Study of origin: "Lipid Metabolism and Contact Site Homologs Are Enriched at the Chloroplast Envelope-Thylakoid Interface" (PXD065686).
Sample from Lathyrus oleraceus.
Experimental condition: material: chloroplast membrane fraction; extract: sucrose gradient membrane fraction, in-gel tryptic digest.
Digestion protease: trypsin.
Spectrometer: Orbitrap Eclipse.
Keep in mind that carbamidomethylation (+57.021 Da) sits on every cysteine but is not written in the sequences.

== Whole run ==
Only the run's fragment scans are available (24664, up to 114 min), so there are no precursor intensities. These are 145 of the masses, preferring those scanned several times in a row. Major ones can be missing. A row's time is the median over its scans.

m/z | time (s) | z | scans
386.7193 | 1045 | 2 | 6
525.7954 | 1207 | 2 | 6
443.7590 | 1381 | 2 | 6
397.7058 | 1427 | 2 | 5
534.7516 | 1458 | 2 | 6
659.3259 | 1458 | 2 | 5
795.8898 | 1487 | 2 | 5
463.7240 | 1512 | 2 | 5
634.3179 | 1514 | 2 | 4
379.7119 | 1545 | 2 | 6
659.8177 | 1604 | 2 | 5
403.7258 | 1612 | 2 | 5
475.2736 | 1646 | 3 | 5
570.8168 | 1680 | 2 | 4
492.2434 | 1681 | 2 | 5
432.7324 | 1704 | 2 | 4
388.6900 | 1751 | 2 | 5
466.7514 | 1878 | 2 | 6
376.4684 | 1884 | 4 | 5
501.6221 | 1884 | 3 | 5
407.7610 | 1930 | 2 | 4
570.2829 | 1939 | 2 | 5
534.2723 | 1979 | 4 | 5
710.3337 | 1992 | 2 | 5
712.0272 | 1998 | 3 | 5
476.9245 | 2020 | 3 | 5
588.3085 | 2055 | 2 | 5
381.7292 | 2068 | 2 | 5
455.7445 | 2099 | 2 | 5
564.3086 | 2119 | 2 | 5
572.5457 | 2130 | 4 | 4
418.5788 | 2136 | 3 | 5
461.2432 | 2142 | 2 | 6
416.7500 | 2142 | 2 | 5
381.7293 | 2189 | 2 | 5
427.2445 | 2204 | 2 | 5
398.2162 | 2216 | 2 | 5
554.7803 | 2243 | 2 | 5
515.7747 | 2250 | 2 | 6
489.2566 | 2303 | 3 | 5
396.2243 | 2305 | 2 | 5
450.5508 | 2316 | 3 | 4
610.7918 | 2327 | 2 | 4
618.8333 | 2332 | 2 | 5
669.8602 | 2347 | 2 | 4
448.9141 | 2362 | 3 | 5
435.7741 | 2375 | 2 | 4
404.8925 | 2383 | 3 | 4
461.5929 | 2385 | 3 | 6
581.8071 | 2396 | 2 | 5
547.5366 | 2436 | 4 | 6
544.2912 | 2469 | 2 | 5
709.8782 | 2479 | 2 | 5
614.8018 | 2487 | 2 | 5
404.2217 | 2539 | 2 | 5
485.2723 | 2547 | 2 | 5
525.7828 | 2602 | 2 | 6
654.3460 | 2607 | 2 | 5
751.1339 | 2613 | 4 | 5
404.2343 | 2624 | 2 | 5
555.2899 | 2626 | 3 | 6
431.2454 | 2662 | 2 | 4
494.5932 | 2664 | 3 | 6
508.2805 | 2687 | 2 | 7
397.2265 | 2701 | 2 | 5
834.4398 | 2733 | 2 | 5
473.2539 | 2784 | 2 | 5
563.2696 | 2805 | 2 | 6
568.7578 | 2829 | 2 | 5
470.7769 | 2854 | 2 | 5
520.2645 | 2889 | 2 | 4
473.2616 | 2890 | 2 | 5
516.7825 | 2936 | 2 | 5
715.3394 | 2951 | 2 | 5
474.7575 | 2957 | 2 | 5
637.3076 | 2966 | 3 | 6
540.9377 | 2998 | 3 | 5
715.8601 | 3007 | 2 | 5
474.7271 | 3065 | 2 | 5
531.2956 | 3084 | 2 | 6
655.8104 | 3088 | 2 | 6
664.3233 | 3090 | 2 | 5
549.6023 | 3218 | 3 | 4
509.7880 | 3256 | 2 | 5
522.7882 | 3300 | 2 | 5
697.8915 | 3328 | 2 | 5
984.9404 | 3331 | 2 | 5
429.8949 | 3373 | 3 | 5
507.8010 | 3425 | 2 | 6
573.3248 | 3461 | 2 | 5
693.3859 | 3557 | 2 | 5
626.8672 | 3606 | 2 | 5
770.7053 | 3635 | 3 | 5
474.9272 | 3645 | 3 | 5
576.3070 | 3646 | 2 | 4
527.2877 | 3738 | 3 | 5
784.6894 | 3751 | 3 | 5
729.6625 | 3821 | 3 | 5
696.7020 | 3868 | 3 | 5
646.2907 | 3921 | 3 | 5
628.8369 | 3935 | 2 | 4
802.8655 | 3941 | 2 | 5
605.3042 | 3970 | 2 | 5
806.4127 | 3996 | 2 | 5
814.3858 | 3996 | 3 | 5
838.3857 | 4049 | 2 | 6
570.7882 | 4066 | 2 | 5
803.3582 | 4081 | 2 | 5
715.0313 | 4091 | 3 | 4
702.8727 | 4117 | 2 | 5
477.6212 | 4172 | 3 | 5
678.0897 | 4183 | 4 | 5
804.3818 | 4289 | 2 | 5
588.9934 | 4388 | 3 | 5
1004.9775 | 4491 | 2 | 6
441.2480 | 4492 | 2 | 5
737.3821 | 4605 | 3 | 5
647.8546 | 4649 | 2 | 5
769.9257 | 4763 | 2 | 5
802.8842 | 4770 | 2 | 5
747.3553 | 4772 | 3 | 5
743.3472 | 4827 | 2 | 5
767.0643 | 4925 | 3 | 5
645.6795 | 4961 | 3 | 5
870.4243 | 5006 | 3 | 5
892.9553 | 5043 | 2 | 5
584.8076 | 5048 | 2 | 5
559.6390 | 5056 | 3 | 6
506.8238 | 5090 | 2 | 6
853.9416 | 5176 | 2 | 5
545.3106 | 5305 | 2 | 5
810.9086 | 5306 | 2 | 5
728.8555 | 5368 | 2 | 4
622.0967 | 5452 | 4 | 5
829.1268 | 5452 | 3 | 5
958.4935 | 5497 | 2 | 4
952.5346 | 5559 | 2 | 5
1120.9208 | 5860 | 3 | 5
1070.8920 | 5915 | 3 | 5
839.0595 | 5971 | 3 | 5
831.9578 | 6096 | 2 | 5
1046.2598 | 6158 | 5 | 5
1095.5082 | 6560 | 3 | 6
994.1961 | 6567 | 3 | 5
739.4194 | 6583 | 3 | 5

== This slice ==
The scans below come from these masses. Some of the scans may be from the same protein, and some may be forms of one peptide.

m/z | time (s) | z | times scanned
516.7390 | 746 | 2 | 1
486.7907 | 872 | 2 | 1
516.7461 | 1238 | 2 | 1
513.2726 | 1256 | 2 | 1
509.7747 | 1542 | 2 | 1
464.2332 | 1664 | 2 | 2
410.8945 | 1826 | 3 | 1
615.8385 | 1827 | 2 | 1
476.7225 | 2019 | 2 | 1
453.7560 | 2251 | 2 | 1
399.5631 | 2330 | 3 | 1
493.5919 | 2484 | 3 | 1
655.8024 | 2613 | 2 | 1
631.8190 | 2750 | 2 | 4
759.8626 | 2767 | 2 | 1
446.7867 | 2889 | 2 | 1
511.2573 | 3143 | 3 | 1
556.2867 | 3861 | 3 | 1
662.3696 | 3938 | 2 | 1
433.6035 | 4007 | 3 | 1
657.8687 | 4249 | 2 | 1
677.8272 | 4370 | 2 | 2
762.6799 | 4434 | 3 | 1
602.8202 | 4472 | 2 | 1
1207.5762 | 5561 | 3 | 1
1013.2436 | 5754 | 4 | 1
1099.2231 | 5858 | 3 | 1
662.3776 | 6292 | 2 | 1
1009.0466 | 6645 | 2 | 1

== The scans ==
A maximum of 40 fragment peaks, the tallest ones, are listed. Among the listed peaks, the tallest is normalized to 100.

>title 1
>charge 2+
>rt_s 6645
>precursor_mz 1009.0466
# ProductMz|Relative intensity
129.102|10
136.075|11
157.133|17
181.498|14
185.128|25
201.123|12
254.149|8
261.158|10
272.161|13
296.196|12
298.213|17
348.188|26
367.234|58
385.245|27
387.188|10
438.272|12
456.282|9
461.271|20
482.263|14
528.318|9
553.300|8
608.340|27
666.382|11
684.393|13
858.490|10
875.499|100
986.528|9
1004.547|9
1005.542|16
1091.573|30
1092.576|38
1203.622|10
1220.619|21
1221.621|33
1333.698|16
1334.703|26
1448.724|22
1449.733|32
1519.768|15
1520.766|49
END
Possible sequences:
1) IALSIADLESEPGLFLSNK (99%)
Source protein: S1 motif domain-containing protein (KIW84_065128, A0A9D4WEK3)
Fragment assignments: 129.102 (y1-H2O+), 157.133 (a2+), 185.128 (b2+), 201.123 (internal LS), 254.149 (internal ALS-H2O), 261.158 (y2+), 272.161 (internal ALS), 298.213 (b3+), 348.188 (y3+), 367.234 (b4-H2O+), 385.245 (b4+), 387.188 (internal SIAD), 461.271 (y4+), 528.318 (internal PGLFL), 608.340 (y5+), 666.382 (b7-H2O+), 684.393 (b7+), 875.499 (y8+), 986.528 (y9-H2O+), 1004.547 (y9+), 1091.573 (y10+), 1092.576 (y10+ isotope), 1220.619 (y11+), 1333.698 (y12+), 1334.703 (y12+ isotope), 1448.724 (y13+), 1449.733 (y13+ isotope), 1519.768 (y14+)

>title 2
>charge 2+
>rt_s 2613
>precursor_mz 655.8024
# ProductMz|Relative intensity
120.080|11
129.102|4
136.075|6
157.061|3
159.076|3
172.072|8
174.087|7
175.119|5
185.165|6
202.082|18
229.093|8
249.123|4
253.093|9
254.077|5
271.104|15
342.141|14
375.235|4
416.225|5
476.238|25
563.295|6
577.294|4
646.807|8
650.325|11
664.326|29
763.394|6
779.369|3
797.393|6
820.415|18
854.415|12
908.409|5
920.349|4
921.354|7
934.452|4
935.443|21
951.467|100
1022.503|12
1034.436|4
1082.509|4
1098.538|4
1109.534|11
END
Possible sequences:
1) NGGFDGVSSDISR (99%)
Source protein: S1 motif domain-containing protein (KIW84_065128, A0A9D4WEK3)
Fragment assignments: 120.080 (Imm-F), 172.072 (b2+), 175.119 (y1+), 229.093 (b3+), 375.235 (y3+), 577.294 (y5+), 664.326 (y6+), 763.394 (y7+), 820.415 (y8+), 935.443 (y9+), 1082.509 (y10+)

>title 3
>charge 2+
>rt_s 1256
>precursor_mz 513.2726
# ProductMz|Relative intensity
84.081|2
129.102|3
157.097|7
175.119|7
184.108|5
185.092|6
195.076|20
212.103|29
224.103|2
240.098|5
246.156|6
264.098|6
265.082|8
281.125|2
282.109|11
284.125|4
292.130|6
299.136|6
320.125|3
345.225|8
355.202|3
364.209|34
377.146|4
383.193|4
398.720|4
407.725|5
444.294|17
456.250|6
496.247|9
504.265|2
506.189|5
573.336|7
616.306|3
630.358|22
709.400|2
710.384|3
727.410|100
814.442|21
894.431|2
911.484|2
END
Possible sequences:
1) NPSPGEVVAR (99%)
Source protein: Protease Do-like 8 (KIW84_011892, A0A9D5BG97)
Fragment assignments: 157.097 (internal PS-CO), 175.119 (y1+), 184.108 (a2+), 185.092 (internal PS), 195.076 (b2-NH3+), 212.103 (b2+), 246.156 (y2+), 281.125 (b3-H2O+), 282.109 (b3-NH3+), 284.125 (internal PGE), 299.136 (b3+), 345.225 (y3+), 355.202 (y7-H2O++), 364.209 (y7++), 383.193 (internal PGEV), 398.720 (y8-H2O++), 407.725 (y8++), 444.294 (y4+), 456.250 (y9++), 504.265 (precursor-H2O++), 573.336 (y5+), 630.358 (y6+), 709.400 (y7-H2O+), 710.384 (y7-NH3+), 727.410 (y7+), 814.442 (y8+)

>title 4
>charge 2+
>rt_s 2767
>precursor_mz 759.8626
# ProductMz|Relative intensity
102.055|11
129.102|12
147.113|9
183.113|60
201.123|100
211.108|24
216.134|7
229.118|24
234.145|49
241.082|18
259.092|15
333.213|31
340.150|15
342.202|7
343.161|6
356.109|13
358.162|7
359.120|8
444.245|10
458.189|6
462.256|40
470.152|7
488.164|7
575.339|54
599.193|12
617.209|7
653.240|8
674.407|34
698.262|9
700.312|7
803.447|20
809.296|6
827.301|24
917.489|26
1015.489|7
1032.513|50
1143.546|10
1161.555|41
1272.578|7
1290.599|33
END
Possible sequences:
1) EVEEDNEVLEVSK (99%)
Source protein: S1 motif domain-containing protein (KIW84_065128, A0A9D4WEK3)
Fragment assignments: 102.055 (a1+), 129.102 (y1-H2O+), 147.113 (y1+), 201.123 (a2+), 211.108 (b2-H2O+), 216.134 (y2-H2O+), 229.118 (b2+), 234.145 (y2+), 241.082 (internal EE-H2O), 259.092 (internal EE), 333.213 (y3+), 340.150 (b3-H2O+), 342.202 (internal EVL), 343.161 (internal NEV), 358.162 (b3+), 359.120 (internal EDN), 444.245 (y4-H2O+), 458.189 (internal DNEV), 462.256 (y4+), 488.164 (internal EEDN), 575.339 (y5+), 674.407 (y6+), 698.262 (b6-H2O+), 803.447 (y7+), 827.301 (b7-H2O+), 917.489 (y8+), 1015.489 (y9-NH3+), 1032.513 (y9+), 1143.546 (y10-H2O+), 1161.555 (y10+), 1272.578 (y11-H2O+), 1290.599 (y11+)

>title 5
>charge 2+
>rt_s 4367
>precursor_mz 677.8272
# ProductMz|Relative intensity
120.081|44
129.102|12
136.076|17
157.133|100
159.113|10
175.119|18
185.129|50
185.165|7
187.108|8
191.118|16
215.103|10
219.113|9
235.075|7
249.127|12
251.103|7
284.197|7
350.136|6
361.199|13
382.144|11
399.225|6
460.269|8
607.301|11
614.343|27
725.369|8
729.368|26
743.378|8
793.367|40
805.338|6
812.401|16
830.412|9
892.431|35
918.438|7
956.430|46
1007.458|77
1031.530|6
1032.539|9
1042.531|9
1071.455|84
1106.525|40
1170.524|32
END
Possible sequences:
1) ALVDYDAM[Oxidation]VWR (99%)
Source protein: AB hydrolase-1 domain-containing protein (KIW84_042865, A0A9D5AN98)
Fragment assignments: 136.076 (Imm-Y), 157.133 (a2+), 175.119 (y1+), 185.129 (b2+), 187.108 (internal VD-CO), 215.103 (internal VD), 284.197 (b3+), 350.136 (internal YDA), 361.199 (y2+), 399.225 (b4+), 460.269 (y3+), 607.301 (y4+), 614.343 (y5-CH4SO+), 729.368 (y6-CH4SO+), 793.367 (y6+), 892.431 (y7-CH4SO+), 956.430 (y7+), 1007.458 (y8-CH4SO+), 1071.455 (y8+), 1106.525 (y9-CH4SO+), 1170.524 (y9+)

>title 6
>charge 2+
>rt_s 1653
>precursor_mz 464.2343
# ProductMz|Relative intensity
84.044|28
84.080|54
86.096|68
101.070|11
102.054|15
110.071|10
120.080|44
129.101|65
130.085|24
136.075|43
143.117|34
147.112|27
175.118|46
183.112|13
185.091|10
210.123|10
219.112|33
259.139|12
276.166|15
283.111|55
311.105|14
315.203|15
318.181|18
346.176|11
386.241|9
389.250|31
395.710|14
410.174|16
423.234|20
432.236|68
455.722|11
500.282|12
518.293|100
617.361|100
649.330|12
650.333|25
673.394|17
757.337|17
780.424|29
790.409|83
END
Possible sequences:
1) M[Oxidation]YVEITR (99%)
Source protein: S1 motif domain-containing protein (KIW84_065128, A0A9D4WEK3)
Fragment assignments: 84.044 (Imm-E-H2O), 86.096 (Imm-L/I), 102.054 (Imm-E), 136.075 (Imm-Y), 175.118 (y1+), 259.139 (y2-NH3+), 276.166 (y2+), 283.111 (a2+), 311.105 (b2+), 346.176 (b3-CH4SO+), 389.250 (y3+), 410.174 (b3+), 432.236 (precursor-CH4SO++), 455.722 (precursor-NH3++), 500.282 (y4-H2O+), 518.293 (y4+), 617.361 (y5+), 780.424 (y6+)

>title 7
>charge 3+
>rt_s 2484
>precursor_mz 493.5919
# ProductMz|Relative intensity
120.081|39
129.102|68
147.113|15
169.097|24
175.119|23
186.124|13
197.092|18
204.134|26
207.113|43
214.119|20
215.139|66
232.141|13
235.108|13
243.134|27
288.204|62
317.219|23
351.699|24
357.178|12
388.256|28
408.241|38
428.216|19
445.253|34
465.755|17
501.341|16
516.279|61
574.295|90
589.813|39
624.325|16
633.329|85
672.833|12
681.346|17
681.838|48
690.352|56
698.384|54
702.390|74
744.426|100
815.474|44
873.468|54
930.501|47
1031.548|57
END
Possible sequences:
1) VNSFTDLKENVGR (99%)
Source protein: S1 motif domain-containing protein (KIW84_065128, A0A9D4WEK3)
Fragment assignments: 120.081 (Imm-F), 175.119 (y1+), 186.124 (a2+), 197.092 (b2-NH3+), 207.113 (internal SF-CO), 214.119 (b2+), 232.141 (y2+), 235.108 (internal SF), 351.699 (y6++), 408.241 (y7++), 445.253 (y4+), 465.755 (y8++), 516.279 (y9++), 574.295 (y5+), 589.813 (y10++), 633.329 (y11++), 681.346 (y12-H2O++), 681.838 (y12-NH3++), 690.352 (y12++), 702.390 (y6+), 815.474 (y7+), 930.501 (y8+), 1031.548 (y9+)
Likely interfering peptide: LEDQIALGK [z=2] - 147.113 (y1+), 204.134 (y2+), 243.134 (b2+), 317.219 (y3+), 388.256 (y4+), 501.341 (y5+), 744.426 (y7+), 873.468 (y8+)

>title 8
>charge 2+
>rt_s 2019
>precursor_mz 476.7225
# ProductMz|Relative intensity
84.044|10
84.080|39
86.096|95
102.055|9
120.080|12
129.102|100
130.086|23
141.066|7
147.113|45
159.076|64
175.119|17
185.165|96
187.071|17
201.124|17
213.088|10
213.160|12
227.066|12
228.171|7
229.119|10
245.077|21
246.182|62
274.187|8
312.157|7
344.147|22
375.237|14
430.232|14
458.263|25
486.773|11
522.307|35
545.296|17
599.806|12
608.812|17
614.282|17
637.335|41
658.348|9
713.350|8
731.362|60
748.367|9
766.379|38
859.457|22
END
Possible sequences:
1) DAEDFTVR (99%)
Source protein: S1 motif domain-containing protein (KIW84_065128, A0A9D4WEK3)
Fragment assignments: 84.044 (Imm-E-H2O), 102.055 (Imm-E), 120.080 (Imm-F), 159.076 (a2+), 175.119 (y1+), 187.071 (b2+), 274.187 (y2+), 375.237 (y3+), 522.307 (y4+), 637.335 (y5+), 748.367 (y6-H2O+), 766.379 (y6+)
Likely interfering peptide: LVEDIKGESPDVK [z=3] - 147.113 (y1+), 213.160 (b2+), 246.182 (y2+), 458.263 (y4+), 545.296 (y5+), 731.362 (y7+), 859.457 (y8+)

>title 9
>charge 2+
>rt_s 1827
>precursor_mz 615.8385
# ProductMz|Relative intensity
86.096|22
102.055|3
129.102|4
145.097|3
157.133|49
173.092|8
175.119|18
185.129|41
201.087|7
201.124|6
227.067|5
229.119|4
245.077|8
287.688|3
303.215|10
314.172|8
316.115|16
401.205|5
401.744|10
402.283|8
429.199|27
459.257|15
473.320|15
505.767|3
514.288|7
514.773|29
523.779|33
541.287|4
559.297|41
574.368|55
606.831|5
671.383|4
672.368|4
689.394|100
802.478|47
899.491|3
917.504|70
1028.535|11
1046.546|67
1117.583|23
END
Possible sequences:
1) LAEDIDTAVKR (99%)
Source protein: ATP-dependent zinc metalloprotease FTSH 2 (KIW84_072256, A0A9D4ZU44)
Fragment assignments: 86.096 (Imm-L/I), 102.055 (Imm-E), 145.097 (internal TA-CO), 157.133 (a2+), 173.092 (internal TA), 175.119 (y1+), 185.129 (b2+), 201.087 (internal AE), 201.124 (internal DI-CO), 227.067 (internal ED-H2O), 229.119 (internal DI), 245.077 (internal ED), 287.688 (y5++), 303.215 (y2+), 314.172 (b3+), 316.115 (internal AED), 401.205 (a4+), 401.744 (y7++), 402.283 (y3+), 429.199 (b4+), 459.257 (y8++), 473.320 (y4+), 514.773 (y9-H2O++), 523.779 (y9++), 559.297 (y10++), 574.368 (y5+), 606.831 (precursor-H2O++), 671.383 (y6-H2O+), 672.368 (y6-NH3+), 689.394 (y6+), 802.478 (y7+), 899.491 (y8-H2O+), 917.504 (y8+), 1028.535 (y9-H2O+), 1046.546 (y9+), 1117.583 (y10+)

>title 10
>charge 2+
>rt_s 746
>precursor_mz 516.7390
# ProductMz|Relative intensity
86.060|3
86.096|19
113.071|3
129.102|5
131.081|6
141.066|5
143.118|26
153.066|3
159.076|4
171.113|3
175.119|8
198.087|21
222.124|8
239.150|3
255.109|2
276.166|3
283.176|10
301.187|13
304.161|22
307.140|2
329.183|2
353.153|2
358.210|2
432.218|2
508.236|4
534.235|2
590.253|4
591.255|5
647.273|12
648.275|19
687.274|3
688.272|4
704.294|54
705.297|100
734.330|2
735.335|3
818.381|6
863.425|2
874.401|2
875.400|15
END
Possible sequences:
1) GTGIGGGNDER (99%)
Source protein: ATP-dependent zinc metalloprotease FTSH 2 (KIW84_072256, A0A9D4ZU44)
Fragment assignments: 86.096 (Imm-L/I), 131.081 (a2+), 141.066 (b2-H2O+), 159.076 (b2+), 175.119 (y1+), 198.087 (b3-H2O+), 301.187 (a4+), 304.161 (y2+), 329.183 (b4+), 590.253 (y5+), 647.273 (y6+), 687.274 (y7-NH3+), 704.294 (y7+), 874.401 (y9+)

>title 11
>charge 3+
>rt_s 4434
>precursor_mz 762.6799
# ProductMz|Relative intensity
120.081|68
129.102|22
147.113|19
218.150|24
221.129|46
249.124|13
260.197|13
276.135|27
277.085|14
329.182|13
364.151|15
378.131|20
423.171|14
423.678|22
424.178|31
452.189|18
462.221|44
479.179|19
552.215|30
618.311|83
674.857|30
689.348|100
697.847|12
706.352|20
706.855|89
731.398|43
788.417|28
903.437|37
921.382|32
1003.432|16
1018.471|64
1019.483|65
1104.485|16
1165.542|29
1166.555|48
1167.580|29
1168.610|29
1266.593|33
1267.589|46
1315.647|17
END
Possible sequences:
1) FQM[Oxidation]EPNTGVTFDDVAGVDEAK (99%)
Source protein: ATP-dependent zinc metalloprotease FTSH 2 (KIW84_072256, A0A9D4ZU44)
Fragment assignments: 120.081 (Imm-F), 129.102 (y1-H2O+), 147.113 (y1+), 218.150 (y2+), 221.129 (internal TF-CO), 249.124 (internal TF), 276.135 (b2+), 277.085 (internal M[Oxidation]E), 329.182 (y3-H2O+), 364.151 (internal TFD), 378.131 (internal FDD), 423.171 (b3+), 462.221 (y4+), 479.179 (internal TFDD), 552.215 (b4+), 618.311 (y6+), 689.348 (y7+), 788.417 (y8+), 903.437 (y9+), 921.382 (b8+), 1018.471 (y10+), 1019.483 (y10+ isotope), 1165.542 (y11+), 1266.593 (y12+), 1267.589 (y12+ isotope)

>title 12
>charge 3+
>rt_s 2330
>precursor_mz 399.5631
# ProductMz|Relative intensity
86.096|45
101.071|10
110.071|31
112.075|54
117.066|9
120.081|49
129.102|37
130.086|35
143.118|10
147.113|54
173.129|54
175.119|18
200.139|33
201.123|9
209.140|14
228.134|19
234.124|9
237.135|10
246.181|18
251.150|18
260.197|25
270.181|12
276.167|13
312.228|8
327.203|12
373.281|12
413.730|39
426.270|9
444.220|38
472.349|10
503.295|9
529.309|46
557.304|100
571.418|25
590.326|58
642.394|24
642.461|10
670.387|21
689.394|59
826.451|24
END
Possible sequences:
1) SGLLHVSNITR (99%)
Source protein: S1 motif domain-containing protein (KIW84_065128, A0A9D4WEK3)
Fragment assignments: 86.096 (Imm-L/I), 110.071 (Imm-H), 117.066 (a2+), 175.119 (y1+), 276.167 (y2+), 413.730 (y7++), 503.295 (y4+), 590.326 (y5+), 689.394 (y6+), 826.451 (y7+)

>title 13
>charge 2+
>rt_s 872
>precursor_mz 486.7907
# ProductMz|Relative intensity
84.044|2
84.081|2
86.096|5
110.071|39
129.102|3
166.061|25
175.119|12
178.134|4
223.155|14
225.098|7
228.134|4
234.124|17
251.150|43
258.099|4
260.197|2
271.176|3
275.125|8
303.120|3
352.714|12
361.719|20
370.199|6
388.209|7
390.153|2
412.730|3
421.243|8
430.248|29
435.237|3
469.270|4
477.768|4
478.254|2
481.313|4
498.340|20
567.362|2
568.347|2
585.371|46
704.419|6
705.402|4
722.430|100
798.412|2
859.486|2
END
Possible sequences:
1) IHHSPILR (99%)
Source protein: Uncharacterized protein (KIW84_031567, A0A9D5AVE4)
Fragment assignments: 86.096 (Imm-L/I), 110.071 (Imm-H), 175.119 (y1+), 223.155 (a2+), 225.098 (internal HS), 251.150 (b2+), 271.176 (y2-NH3+), 275.125 (internal HH), 352.714 (y6-H2O++), 361.719 (y6++), 370.199 (b3-H2O+), 388.209 (b3+), 421.243 (y7-H2O++), 430.248 (y7++), 435.237 (internal HSPI), 481.313 (y4-NH3+), 498.340 (y4+), 567.362 (y5-H2O+), 568.347 (y5-NH3+), 585.371 (y5+), 704.419 (y6-H2O+), 705.402 (y6-NH3+), 722.430 (y6+), 859.486 (y7+)

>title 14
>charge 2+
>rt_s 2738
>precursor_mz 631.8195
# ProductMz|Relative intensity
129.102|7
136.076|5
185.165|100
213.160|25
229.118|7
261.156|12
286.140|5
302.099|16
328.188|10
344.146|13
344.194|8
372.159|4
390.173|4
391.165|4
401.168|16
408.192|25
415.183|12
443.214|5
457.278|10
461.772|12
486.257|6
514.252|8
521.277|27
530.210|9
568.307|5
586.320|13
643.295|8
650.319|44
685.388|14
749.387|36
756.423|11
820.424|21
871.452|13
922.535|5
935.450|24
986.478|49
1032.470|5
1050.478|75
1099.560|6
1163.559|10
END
Possible sequences:
1) VLDDAVELM[Oxidation]NK (99%)
Source protein: Uncharacterized protein (KIW84_031567, A0A9D5AVE4)
Fragment assignments: 129.102 (y1-H2O+), 185.165 (a2+), 213.160 (b2+), 229.118 (internal LD), 261.156 (y2+), 286.140 (internal DAV), 302.099 (internal DDA), 328.188 (b3+), 344.146 (internal LDD), 344.194 (y3-CH4SO+), 391.165 (y3-NH3+), 401.168 (internal DDAV), 408.192 (y3+), 415.183 (internal LDDA), 443.214 (b4+), 457.278 (y4-CH4SO+), 486.257 (a5+), 514.252 (b5+), 521.277 (y4+), 586.320 (y5-CH4SO+), 650.319 (y5+), 685.388 (y6-CH4SO+), 749.387 (y6+), 756.423 (y7-CH4SO+), 820.424 (y7+), 871.452 (y8-CH4SO+), 935.450 (y8+), 986.478 (y9-CH4SO+), 1032.470 (y9-H2O+), 1050.478 (y9+), 1099.560 (y10-CH4SO+), 1163.559 (y10+)

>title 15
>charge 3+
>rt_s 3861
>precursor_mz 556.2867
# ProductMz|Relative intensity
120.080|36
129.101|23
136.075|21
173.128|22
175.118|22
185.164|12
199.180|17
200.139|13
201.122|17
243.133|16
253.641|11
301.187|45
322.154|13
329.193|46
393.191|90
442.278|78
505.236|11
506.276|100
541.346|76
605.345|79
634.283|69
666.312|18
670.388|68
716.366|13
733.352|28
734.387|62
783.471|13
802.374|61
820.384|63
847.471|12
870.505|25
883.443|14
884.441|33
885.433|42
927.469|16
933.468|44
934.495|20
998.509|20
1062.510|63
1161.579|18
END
Possible sequences:
1) KFENDVSLEVIAM[Oxidation]R (99%)
Source protein: ATP-dependent zinc metalloprotease FTSH 2 (KIW84_072256, A0A9D4ZU44)
Fragment assignments: 120.080 (Imm-F), 173.128 (internal SL-CO), 175.118 (y1+), 201.122 (internal SL), 243.133 (internal LE), 253.641 (y4++), 322.154 (y2+), 329.193 (y3-CH4SO+), 393.191 (y3+), 442.278 (y4-CH4SO+), 506.276 (y4+), 541.346 (y5-CH4SO+), 605.345 (y5+), 634.283 (b5+), 670.388 (y6-CH4SO+), 733.352 (b6+), 734.387 (y6+), 783.471 (y7-CH4SO+), 802.374 (b7-H2O+), 820.384 (b7+), 847.471 (y7+), 870.505 (y8-CH4SO+), 933.468 (b8+), 934.495 (y8+), 1062.510 (b9+), 1161.579 (b10+)

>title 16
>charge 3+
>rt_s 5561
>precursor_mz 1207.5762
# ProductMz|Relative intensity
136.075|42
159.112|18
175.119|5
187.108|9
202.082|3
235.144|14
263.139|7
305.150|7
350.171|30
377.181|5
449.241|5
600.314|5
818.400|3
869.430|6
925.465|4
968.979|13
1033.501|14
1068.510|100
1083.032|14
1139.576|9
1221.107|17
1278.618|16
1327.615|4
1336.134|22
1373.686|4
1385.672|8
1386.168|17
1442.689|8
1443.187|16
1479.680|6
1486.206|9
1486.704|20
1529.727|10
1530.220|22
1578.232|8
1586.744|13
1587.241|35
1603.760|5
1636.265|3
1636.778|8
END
Possible sequences:
1) SVYVNSSNVDDYLVESITRPAQDPNAGEVYYR (99%)
Source protein: AB hydrolase-1 domain-containing protein (KIW84_042865, A0A9D5AN98)
Fragment assignments: 136.075 (Imm-Y), 159.112 (a2+), 175.119 (y1+), 187.108 (b2+), 202.082 (internal NS), 235.144 (internal VY-CO), 263.139 (internal VY), 350.171 (b3+), 377.181 (internal YVN), 449.241 (b4+), 600.314 (y4+), 818.400 (y14++), 925.465 (y16++), 968.979 (y17++), 1033.501 (y18++), 1068.510 (y9+), 1083.032 (y19++), 1139.576 (y20++), 1221.107 (y21++), 1278.618 (y22++), 1327.615 (y23-NH3++), 1336.134 (y23++), 1385.672 (y24++), 1386.168 (y24++ isotope), 1442.689 (y25++), 1443.187 (y25++ isotope), 1479.680 (y13+), 1486.206 (y26++), 1486.704 (y26++ isotope), 1529.727 (y27++), 1530.220 (y27++ isotope), 1578.232 (y28-NH3++), 1586.744 (y28++), 1587.241 (y28++ isotope), 1636.265 (y29++), 1636.778 (y29++ isotope)

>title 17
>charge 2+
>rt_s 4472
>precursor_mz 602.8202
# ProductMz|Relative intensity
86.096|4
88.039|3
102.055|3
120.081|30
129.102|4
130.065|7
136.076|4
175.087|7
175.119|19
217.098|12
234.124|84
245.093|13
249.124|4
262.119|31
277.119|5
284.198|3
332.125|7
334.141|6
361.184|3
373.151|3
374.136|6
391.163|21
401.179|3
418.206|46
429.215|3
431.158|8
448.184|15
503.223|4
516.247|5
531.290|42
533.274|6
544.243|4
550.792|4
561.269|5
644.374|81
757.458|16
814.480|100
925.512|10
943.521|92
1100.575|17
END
Possible sequences:
1) NFEGILIGADR (99%)
Source protein: Protease Do-like 8 (KIW84_011892, A0A9D5BG97)
Fragment assignments: 86.096 (Imm-L/I), 88.039 (Imm-D), 102.055 (Imm-E), 120.081 (Imm-F), 175.119 (y1+), 234.124 (a2+), 245.093 (b2-NH3+), 249.124 (internal FE-CO), 262.119 (b2+), 277.119 (internal FE), 284.198 (internal GIL), 334.141 (internal FEG), 361.184 (y3+), 373.151 (b3-H2O+), 374.136 (b3-NH3+), 391.163 (b3+), 401.179 (y4-NH3+), 418.206 (y4+), 431.158 (b4-NH3+), 448.184 (b4+), 531.290 (y5+), 533.274 (a5+), 544.243 (b5-NH3+), 561.269 (b5+), 644.374 (y6+), 757.458 (y7+), 814.480 (y8+), 925.512 (y9-H2O+), 943.521 (y9+)

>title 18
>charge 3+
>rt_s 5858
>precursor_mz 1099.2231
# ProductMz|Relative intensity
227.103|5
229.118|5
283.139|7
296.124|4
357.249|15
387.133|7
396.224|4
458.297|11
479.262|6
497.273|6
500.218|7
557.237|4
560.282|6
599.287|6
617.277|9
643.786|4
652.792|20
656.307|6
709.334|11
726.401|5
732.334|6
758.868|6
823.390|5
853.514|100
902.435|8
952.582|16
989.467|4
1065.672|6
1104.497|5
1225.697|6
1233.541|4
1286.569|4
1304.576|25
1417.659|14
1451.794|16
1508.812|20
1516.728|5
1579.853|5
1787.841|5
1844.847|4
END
Possible sequences:
1) HPDPIGN[Deamidated]GLSDEAIVEAAGPECLVPGQITPIK (95%)
Source protein: Uncharacterized protein (KIW84_031567, A0A9D5AVE4)
Fragment assignments: 227.103 (internal PE), 229.118 (internal VE), 283.139 (internal PGQ), 357.249 (y3+), 387.133 (internal PEC), 396.224 (internal PGQI), 458.297 (y4+), 497.273 (internal PGQIT), 500.218 (internal PECL), 560.282 (b5+), 599.287 (internal PECLV), 617.277 (b12++), 643.786 (b13-H2O++), 652.792 (b13++), 709.334 (b14++), 726.401 (y13++), 732.334 (b7+), 758.868 (b15++), 823.390 (b16++), 853.514 (y8+), 902.435 (b9+), 952.582 (y9+), 989.467 (b10+), 1065.672 (y10+), 1104.497 (b11+), 1225.697 (y11+), 1233.541 (b12+), 1286.569 (b13-H2O+), 1304.576 (b13+), 1417.659 (b14+), 1451.794 (y13+), 1508.812 (y14+), 1516.728 (b15+), 1579.853 (y15+), 1787.841 (b18+)

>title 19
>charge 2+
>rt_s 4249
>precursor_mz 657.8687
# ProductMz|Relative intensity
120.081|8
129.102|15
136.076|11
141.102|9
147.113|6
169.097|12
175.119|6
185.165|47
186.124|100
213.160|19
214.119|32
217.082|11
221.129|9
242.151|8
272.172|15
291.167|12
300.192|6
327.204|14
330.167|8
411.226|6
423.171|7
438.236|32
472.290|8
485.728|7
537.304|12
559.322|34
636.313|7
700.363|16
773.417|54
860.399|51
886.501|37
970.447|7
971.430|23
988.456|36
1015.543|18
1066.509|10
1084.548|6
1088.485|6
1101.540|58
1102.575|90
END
Possible sequences:
1) VLSELDVSSIPR (99%)
Source protein: Hflx-type G domain-containing protein (KIW84_060161, A0A9D4VZB2)
Fragment assignments: 175.119 (y1+), 185.165 (a2+), 213.160 (b2+), 272.172 (y2+), 300.192 (b3+), 330.167 (internal LSE), 411.226 (b4-H2O+), 472.290 (y4+), 559.322 (y5+), 773.417 (y7+), 886.501 (y8+), 1015.543 (y9+), 1102.575 (y10+)
Likely interfering peptide: NVLQCYVFGSK [z=2] - 147.113 (y1+), 214.119 (b2+), 291.167 (y3+), 327.204 (b3+), 438.236 (y4+), 537.304 (y5+), 700.363 (y6+), 860.399 (y7+), 988.456 (y8+), 1101.540 (y9+)

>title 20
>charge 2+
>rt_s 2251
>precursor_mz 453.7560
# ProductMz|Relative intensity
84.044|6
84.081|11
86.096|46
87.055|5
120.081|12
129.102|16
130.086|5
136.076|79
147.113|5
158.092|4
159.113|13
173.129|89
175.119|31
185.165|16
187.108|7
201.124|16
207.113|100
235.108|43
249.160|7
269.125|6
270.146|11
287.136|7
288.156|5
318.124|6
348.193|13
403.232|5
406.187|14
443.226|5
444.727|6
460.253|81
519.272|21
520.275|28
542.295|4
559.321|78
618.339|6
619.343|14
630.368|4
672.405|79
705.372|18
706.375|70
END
Possible sequences:
1) AYLVGVER (99%)
Source protein: Hflx-type G domain-containing protein (KIW84_060161, A0A9D4VZB2)
Fragment assignments: 84.044 (Imm-E-H2O), 86.096 (Imm-L/I), 136.076 (Imm-Y), 158.092 (y1-NH3+), 175.119 (y1+), 207.113 (a2+), 235.108 (b2+), 287.136 (y2-NH3+), 348.193 (b3+), 403.232 (y3+), 443.226 (y4-NH3+), 460.253 (y4+), 542.295 (y5-NH3+), 559.321 (y5+), 672.405 (y6+)

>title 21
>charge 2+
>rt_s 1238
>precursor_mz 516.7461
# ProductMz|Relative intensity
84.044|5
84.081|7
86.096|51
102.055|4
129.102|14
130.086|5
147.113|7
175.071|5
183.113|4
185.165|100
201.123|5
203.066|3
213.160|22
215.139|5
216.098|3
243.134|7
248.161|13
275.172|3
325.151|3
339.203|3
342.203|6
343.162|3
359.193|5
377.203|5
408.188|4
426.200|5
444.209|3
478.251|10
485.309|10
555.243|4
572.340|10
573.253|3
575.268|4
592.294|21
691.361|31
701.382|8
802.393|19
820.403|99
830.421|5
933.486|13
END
Possible sequences:
1) N[Deamidated]SEESPLQK (95%)
Source protein: AB hydrolase-1 domain-containing protein (KIW84_042865, A0A9D5AN98)
Fragment assignments: 84.044 (Imm-E-H2O), 84.081 (Imm-K-NH3), 86.096 (Imm-L/I), 102.055 (Imm-E), 129.102 (y1-H2O+), 130.086 (y1-NH3+), 147.113 (y1+), 175.071 (a2+), 203.066 (b2+), 275.172 (y2+), 485.309 (y4+), 572.340 (y5+), 701.382 (y6+), 830.421 (y7+)

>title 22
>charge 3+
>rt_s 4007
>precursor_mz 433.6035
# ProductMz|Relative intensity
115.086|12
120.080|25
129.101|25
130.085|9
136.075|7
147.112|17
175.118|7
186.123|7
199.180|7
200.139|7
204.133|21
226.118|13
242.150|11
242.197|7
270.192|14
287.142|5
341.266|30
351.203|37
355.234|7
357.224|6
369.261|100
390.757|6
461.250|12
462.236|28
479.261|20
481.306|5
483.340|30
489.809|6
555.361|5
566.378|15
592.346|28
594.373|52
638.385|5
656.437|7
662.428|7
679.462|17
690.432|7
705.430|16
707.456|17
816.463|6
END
Possible sequences:
1) RIVPQLIQFGK (99%)
Source protein: Protease Do-like 8 (KIW84_011892, A0A9D5BG97)
Fragment assignments: 120.080 (Imm-F), 129.101 (y1-H2O+), 130.085 (y1-NH3+), 147.112 (y1+), 186.123 (y2-H2O+), 204.133 (y2+), 226.118 (internal PQ), 242.150 (internal QL), 242.197 (a2+), 270.192 (b2+), 341.266 (a3+), 351.203 (y3+), 355.234 (internal QLI), 369.261 (b3+), 461.250 (y4-H2O+), 462.236 (y4-NH3+), 479.261 (y4+), 566.378 (a5+), 592.346 (y5+), 594.373 (b5+), 679.462 (a6+), 690.432 (b6-NH3+), 705.430 (y6+), 707.456 (b6+), 816.463 (y7-NH3+)

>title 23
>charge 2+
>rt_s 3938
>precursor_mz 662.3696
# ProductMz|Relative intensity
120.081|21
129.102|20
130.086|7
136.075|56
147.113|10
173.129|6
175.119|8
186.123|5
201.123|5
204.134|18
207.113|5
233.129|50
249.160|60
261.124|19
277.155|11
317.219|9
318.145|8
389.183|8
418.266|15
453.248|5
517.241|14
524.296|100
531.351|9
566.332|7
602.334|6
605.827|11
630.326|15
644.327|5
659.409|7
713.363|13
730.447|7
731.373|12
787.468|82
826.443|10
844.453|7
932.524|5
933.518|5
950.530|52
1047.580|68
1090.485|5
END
Possible sequences:
1) IYPYGAQITIGK (99%)
Source protein: S1 motif domain-containing protein (KIW84_065128, A0A9D4WEK3)
Fragment assignments: 129.102 (y1-H2O+), 130.086 (y1-NH3+), 136.075 (Imm-Y), 147.113 (y1+), 186.123 (y2-H2O+), 204.134 (y2+), 233.129 (internal YP-CO), 249.160 (a2+), 261.124 (internal YP), 277.155 (b2+), 317.219 (y3+), 318.145 (internal PYG), 389.183 (internal PYGA), 418.266 (y4+), 517.241 (internal PYGAQ), 524.296 (y10++), 531.351 (y5+), 605.827 (y11++), 630.326 (internal PYGAQI), 659.409 (y6+), 730.447 (y7+), 787.468 (y8+), 932.524 (y9-H2O+), 950.530 (y9+), 1047.580 (y10+)

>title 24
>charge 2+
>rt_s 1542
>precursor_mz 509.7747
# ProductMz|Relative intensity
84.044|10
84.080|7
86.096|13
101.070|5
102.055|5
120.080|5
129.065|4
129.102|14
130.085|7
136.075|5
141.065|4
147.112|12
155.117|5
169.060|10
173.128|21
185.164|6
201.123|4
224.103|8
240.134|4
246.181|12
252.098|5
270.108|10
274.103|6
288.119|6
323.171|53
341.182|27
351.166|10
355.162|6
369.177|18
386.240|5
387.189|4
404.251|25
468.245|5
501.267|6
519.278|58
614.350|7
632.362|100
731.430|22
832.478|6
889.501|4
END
Possible sequences:
1) EGTVIDGTVK (99%)
Source protein: S1 motif domain-containing protein (KIW84_065128, A0A9D4WEK3)
Fragment assignments: 84.044 (Imm-E-H2O), 84.080 (Imm-K-NH3), 86.096 (Imm-L/I), 102.055 (a1+), 129.102 (y1-H2O+), 130.085 (y1-NH3+), 147.112 (y1+), 169.060 (b2-H2O+), 173.128 (internal TV-CO), 201.123 (internal TV), 246.181 (y2+), 270.108 (b3-H2O+), 274.103 (internal DGT), 288.119 (b3+), 369.177 (b4-H2O+), 386.240 (y4-H2O+), 387.189 (b4+), 404.251 (y4+), 519.278 (y5+), 614.350 (y6-H2O+), 632.362 (y6+), 731.430 (y7+), 832.478 (y8+), 889.501 (y9+)

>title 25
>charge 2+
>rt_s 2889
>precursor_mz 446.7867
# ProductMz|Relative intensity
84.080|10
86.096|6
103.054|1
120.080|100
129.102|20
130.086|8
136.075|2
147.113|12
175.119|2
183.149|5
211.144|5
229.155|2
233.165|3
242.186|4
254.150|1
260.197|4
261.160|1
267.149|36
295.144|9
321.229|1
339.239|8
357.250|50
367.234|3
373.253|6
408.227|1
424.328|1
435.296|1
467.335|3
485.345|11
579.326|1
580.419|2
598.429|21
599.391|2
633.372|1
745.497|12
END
Possible sequences:
1) FFLKPLK (99%)
Source protein: AB hydrolase-1 domain-containing protein (KIW84_042865, A0A9D5AN98)
Fragment assignments: 84.080 (Imm-K-NH3), 86.096 (Imm-L/I), 120.080 (Imm-F), 129.102 (y1-H2O+), 130.086 (y1-NH3+), 147.113 (y1+), 183.149 (internal PL-CO), 211.144 (internal PL), 233.165 (internal FL-CO), 242.186 (y2-H2O+), 260.197 (y2+), 261.160 (internal FL), 267.149 (a2+), 295.144 (b2+), 339.239 (y3-H2O+), 357.250 (y3+), 373.253 (y6++), 408.227 (b3+), 467.335 (y4-H2O+), 485.345 (y4+), 598.429 (y5+), 633.372 (b5+), 745.497 (y6+)

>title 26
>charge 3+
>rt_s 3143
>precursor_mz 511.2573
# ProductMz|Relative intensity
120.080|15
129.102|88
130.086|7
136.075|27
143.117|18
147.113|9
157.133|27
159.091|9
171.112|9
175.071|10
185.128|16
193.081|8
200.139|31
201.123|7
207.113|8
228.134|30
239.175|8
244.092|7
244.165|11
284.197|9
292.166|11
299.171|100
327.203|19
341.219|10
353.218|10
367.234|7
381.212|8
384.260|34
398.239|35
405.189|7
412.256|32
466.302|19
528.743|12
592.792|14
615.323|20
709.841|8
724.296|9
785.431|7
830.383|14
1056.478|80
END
Possible sequences:
1) LAYKPEGYNYWK (99%)
Source protein: AB hydrolase-1 domain-containing protein (KIW84_042865, A0A9D5AN98)
Fragment assignments: 129.102 (y1-H2O+), 130.086 (y1-NH3+), 136.075 (Imm-Y), 147.113 (y1+), 157.133 (a2+), 159.091 (Imm-W), 185.128 (b2+), 528.743 (y8++), 592.792 (y9++), 709.841 (y11++), 724.296 (internal PEGYNY), 830.383 (y6+), 1056.478 (y8+)

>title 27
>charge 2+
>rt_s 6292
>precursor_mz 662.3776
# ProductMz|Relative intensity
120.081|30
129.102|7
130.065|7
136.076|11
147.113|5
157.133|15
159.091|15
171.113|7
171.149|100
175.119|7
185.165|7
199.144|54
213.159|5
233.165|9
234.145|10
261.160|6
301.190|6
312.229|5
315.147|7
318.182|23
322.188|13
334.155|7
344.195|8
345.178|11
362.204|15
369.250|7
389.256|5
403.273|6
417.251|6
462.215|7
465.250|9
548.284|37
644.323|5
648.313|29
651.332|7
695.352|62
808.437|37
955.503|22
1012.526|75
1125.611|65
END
Possible sequences:
1) VVLGFIFWQSK (99%)
Source protein: AB hydrolase-1 domain-containing protein (KIW84_042865, A0A9D5AN98)
Fragment assignments: 120.081 (Imm-F), 129.102 (y1-H2O+), 147.113 (y1+), 159.091 (Imm-W), 171.113 (internal LG), 171.149 (a2+), 185.165 (internal VL-CO), 199.144 (b2+), 213.159 (internal VL), 233.165 (internal FI-CO), 234.145 (y2+), 261.160 (internal FI), 312.229 (b3+), 315.147 (internal WQ), 318.182 (internal LGF), 334.155 (internal FW), 344.195 (y3-H2O+), 345.178 (y3-NH3+), 362.204 (y3+), 369.250 (b4+), 417.251 (internal VLGF), 462.215 (internal FWQ), 465.250 (internal GFIF), 548.284 (y4+), 695.352 (y5+), 808.437 (y6+), 955.503 (y7+), 1012.526 (y8+), 1125.611 (y9+)

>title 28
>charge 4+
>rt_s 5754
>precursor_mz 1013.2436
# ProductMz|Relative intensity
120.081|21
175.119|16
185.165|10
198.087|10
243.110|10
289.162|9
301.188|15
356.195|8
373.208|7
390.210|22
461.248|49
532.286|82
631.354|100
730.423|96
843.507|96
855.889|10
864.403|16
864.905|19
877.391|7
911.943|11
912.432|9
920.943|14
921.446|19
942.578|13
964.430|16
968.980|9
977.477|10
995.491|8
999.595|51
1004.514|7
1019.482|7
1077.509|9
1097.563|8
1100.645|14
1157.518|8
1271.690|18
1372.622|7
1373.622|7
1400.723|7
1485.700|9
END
Possible sequences:
1) GTGIGGGNDEREQTLNQLLTEM[Oxidation]DGFEGNTGVIVVAATNR (90%)
Source protein: ATP-dependent zinc metalloprotease FTSH 2 (KIW84_072256, A0A9D4ZU44)
Fragment assignments: 120.081 (Imm-F), 175.119 (y1+), 198.087 (b3-H2O+), 243.110 (internal NQ), 289.162 (y2+), 356.195 (internal LNQ), 390.210 (y3+), 461.248 (y4+), 532.286 (y5+), 631.354 (y6+), 730.423 (y7+), 843.507 (y8+), 855.889 (b17-NH3++), 864.403 (b17++), 864.905 (b17++ isotope), 911.943 (b18-H2O++), 912.432 (b18-NH3++), 920.943 (b18++), 921.446 (b18++ isotope), 942.578 (y9+), 968.980 (b19-NH3++), 977.477 (b19++), 999.595 (y10+), 1100.645 (y11+), 1372.622 (b14+), 1373.622 (b14+ isotope), 1485.700 (b15+)

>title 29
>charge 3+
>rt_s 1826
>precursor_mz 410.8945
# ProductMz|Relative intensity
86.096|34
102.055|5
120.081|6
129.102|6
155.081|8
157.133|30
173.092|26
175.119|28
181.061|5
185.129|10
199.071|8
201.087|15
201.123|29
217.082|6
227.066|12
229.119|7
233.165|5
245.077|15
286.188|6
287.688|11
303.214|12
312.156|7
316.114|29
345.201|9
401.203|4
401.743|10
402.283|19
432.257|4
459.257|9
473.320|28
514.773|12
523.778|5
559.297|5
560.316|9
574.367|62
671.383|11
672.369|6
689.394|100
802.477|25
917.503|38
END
The same neutral mass as scan 9, at another charge and at about the same time. The peaks in common include scan 9's y5++, y6+, y7+, y7++, y8+, y8++, y9++ and y10++.
Possible sequences:
1) LAEDIDTAVKR (99%)
Source protein: ATP-dependent zinc metalloprotease FTSH 2 (KIW84_072256, A0A9D4ZU44)
Fragment assignments: 86.096 (Imm-L/I), 102.055 (Imm-E), 155.081 (internal TA-H2O), 157.133 (a2+), 173.092 (internal TA), 175.119 (y1+), 185.129 (b2+), 199.071 (internal DT-H2O), 201.087 (internal AE), 201.123 (internal DI-CO), 217.082 (internal DT), 227.066 (internal ED-H2O), 229.119 (internal DI), 245.077 (internal ED), 286.188 (y2-NH3+), 287.688 (y5++), 303.214 (y2+), 316.114 (internal AED), 345.201 (y6++), 401.203 (internal IDTA), 401.743 (y7++), 402.283 (y3+), 459.257 (y8++), 473.320 (y4+), 514.773 (y9-H2O++), 523.778 (y9++), 559.297 (y10++), 574.367 (y5+), 671.383 (y6-H2O+), 672.369 (y6-NH3+), 689.394 (y6+), 802.477 (y7+), 917.503 (y8+)

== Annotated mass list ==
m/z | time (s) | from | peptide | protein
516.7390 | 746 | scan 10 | GTGIGGGNDER | ATP-dependent zinc metalloprotease FTSH 2 (A0A9D4ZU44)
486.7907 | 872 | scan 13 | IHHSPILR | Uncharacterized protein (A0A9D5AVE4)
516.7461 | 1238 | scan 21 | N[Deamidated]SEESPLQK | AB hydrolase-1 domain-containing protein (A0A9D5AN98)
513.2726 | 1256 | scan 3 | NPSPGEVVAR | Protease Do-like 8 (A0A9D5BG97)
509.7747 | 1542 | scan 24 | EGTVIDGTVK | S1 motif domain-containing protein (A0A9D4WEK3)
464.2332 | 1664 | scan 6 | M[Oxidation]YVEITR | S1 motif domain-containing protein (A0A9D4WEK3)
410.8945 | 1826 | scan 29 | LAEDIDTAVKR | ATP-dependent zinc metalloprotease FTSH 2 (A0A9D4ZU44)
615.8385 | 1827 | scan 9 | LAEDIDTAVKR | ATP-dependent zinc metalloprotease FTSH 2 (A0A9D4ZU44)
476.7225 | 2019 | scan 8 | DAEDFTVR | S1 motif domain-containing protein (A0A9D4WEK3)
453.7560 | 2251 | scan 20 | AYLVGVER | Hflx-type G domain-containing protein (A0A9D4VZB2)
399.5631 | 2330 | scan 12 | SGLLHVSNITR | S1 motif domain-containing protein (A0A9D4WEK3)
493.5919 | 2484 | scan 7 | VNSFTDLKENVGR | S1 motif domain-containing protein (A0A9D4WEK3)
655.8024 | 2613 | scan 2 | NGGFDGVSSDISR | S1 motif domain-containing protein (A0A9D4WEK3)
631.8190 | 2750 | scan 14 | VLDDAVELM[Oxidation]NK | Uncharacterized protein (A0A9D5AVE4)
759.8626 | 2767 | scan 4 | EVEEDNEVLEVSK | S1 motif domain-containing protein (A0A9D4WEK3)
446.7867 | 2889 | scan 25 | FFLKPLK | AB hydrolase-1 domain-containing protein (A0A9D5AN98)
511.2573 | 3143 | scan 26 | LAYKPEGYNYWK | AB hydrolase-1 domain-containing protein (A0A9D5AN98)
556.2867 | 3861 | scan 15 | KFENDVSLEVIAM[Oxidation]R | ATP-dependent zinc metalloprotease FTSH 2 (A0A9D4ZU44)
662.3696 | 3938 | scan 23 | IYPYGAQITIGK | S1 motif domain-containing protein (A0A9D4WEK3)
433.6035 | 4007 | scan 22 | RIVPQLIQFGK | Protease Do-like 8 (A0A9D5BG97)
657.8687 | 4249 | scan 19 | VLSELDVSSIPR | Hflx-type G domain-containing protein (A0A9D4VZB2)
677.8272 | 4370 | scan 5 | ALVDYDAM[Oxidation]VWR | AB hydrolase-1 domain-containing protein (A0A9D5AN98)
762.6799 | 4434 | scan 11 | FQM[Oxidation]EPNTGVTFDDVAGVDEAK | ATP-dependent zinc metalloprotease FTSH 2 (A0A9D4ZU44)
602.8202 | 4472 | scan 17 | NFEGILIGADR | Protease Do-like 8 (A0A9D5BG97)
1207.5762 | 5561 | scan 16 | SVYVNSSNVDDYLVESITRPAQDPNAGEVYYR | AB hydrolase-1 domain-containing protein (A0A9D5AN98)
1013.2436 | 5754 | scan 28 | GTGIGGGNDEREQTLNQLLTEM[Oxidation]DGFEGNTGVIVVAATNR | ATP-dependent zinc metalloprotease FTSH 2 (A0A9D4ZU44)
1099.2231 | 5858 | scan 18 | HPDPIGN[Deamidated]GLSDEAIVEAAGPECLVPGQITPIK | Uncharacterized protein (A0A9D5AVE4)
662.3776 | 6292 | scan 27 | VVLGFIFWQSK | AB hydrolase-1 domain-containing protein (A0A9D5AN98)
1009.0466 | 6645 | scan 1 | IALSIADLESEPGLFLSNK | S1 motif domain-containing protein (A0A9D4WEK3)

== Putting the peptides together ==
- Scans 1, 2, 4, 6, 7, 8, 12, 23 and 24: 9 peptides of S1 motif domain-containing protein (KIW84_065128, A0A9D4WEK3). These scans cover residues 75-87, 141-153, 242-249, 349-361, 363-369, 392-401, 403-414, 418-428 and 457-475 of its 529 residues.
- Scans 3, 17 and 22: 3 peptides of Protease Do-like 8 (KIW84_011892, A0A9D5BG97). These scans cover residues 184-193, 205-215 and 335-345 of its 452 residues.
- Scans 5, 16, 21, 25, 26 and 27: 6 peptides of AB hydrolase-1 domain-containing protein (KIW84_042865, A0A9D5AN98). These scans cover residues 76-87, 144-154, 213-228, 234-244 and 255-286 of its 376 residues.
- Scans 9, 10, 11, 15, 28 and 29: 5 peptides of ATP-dependent zinc metalloprotease FTSH 2 (KIW84_072256, A0A9D4ZU44). These scans cover residues 222-242, 342-380, 420-433 and 621-631 of its 695 residues.
- Scans 13, 14 and 18: 3 peptides of Uncharacterized protein (KIW84_031567, A0A9D5AVE4). These scans cover residues 26-33, 49-80 and 109-119 of its 124 residues.
- Scans 19 and 20: 2 peptides of Hflx-type G domain-containing protein (KIW84_060161, A0A9D4VZB2). These scans cover residues 126-133 and 422-433 of its 544 residues.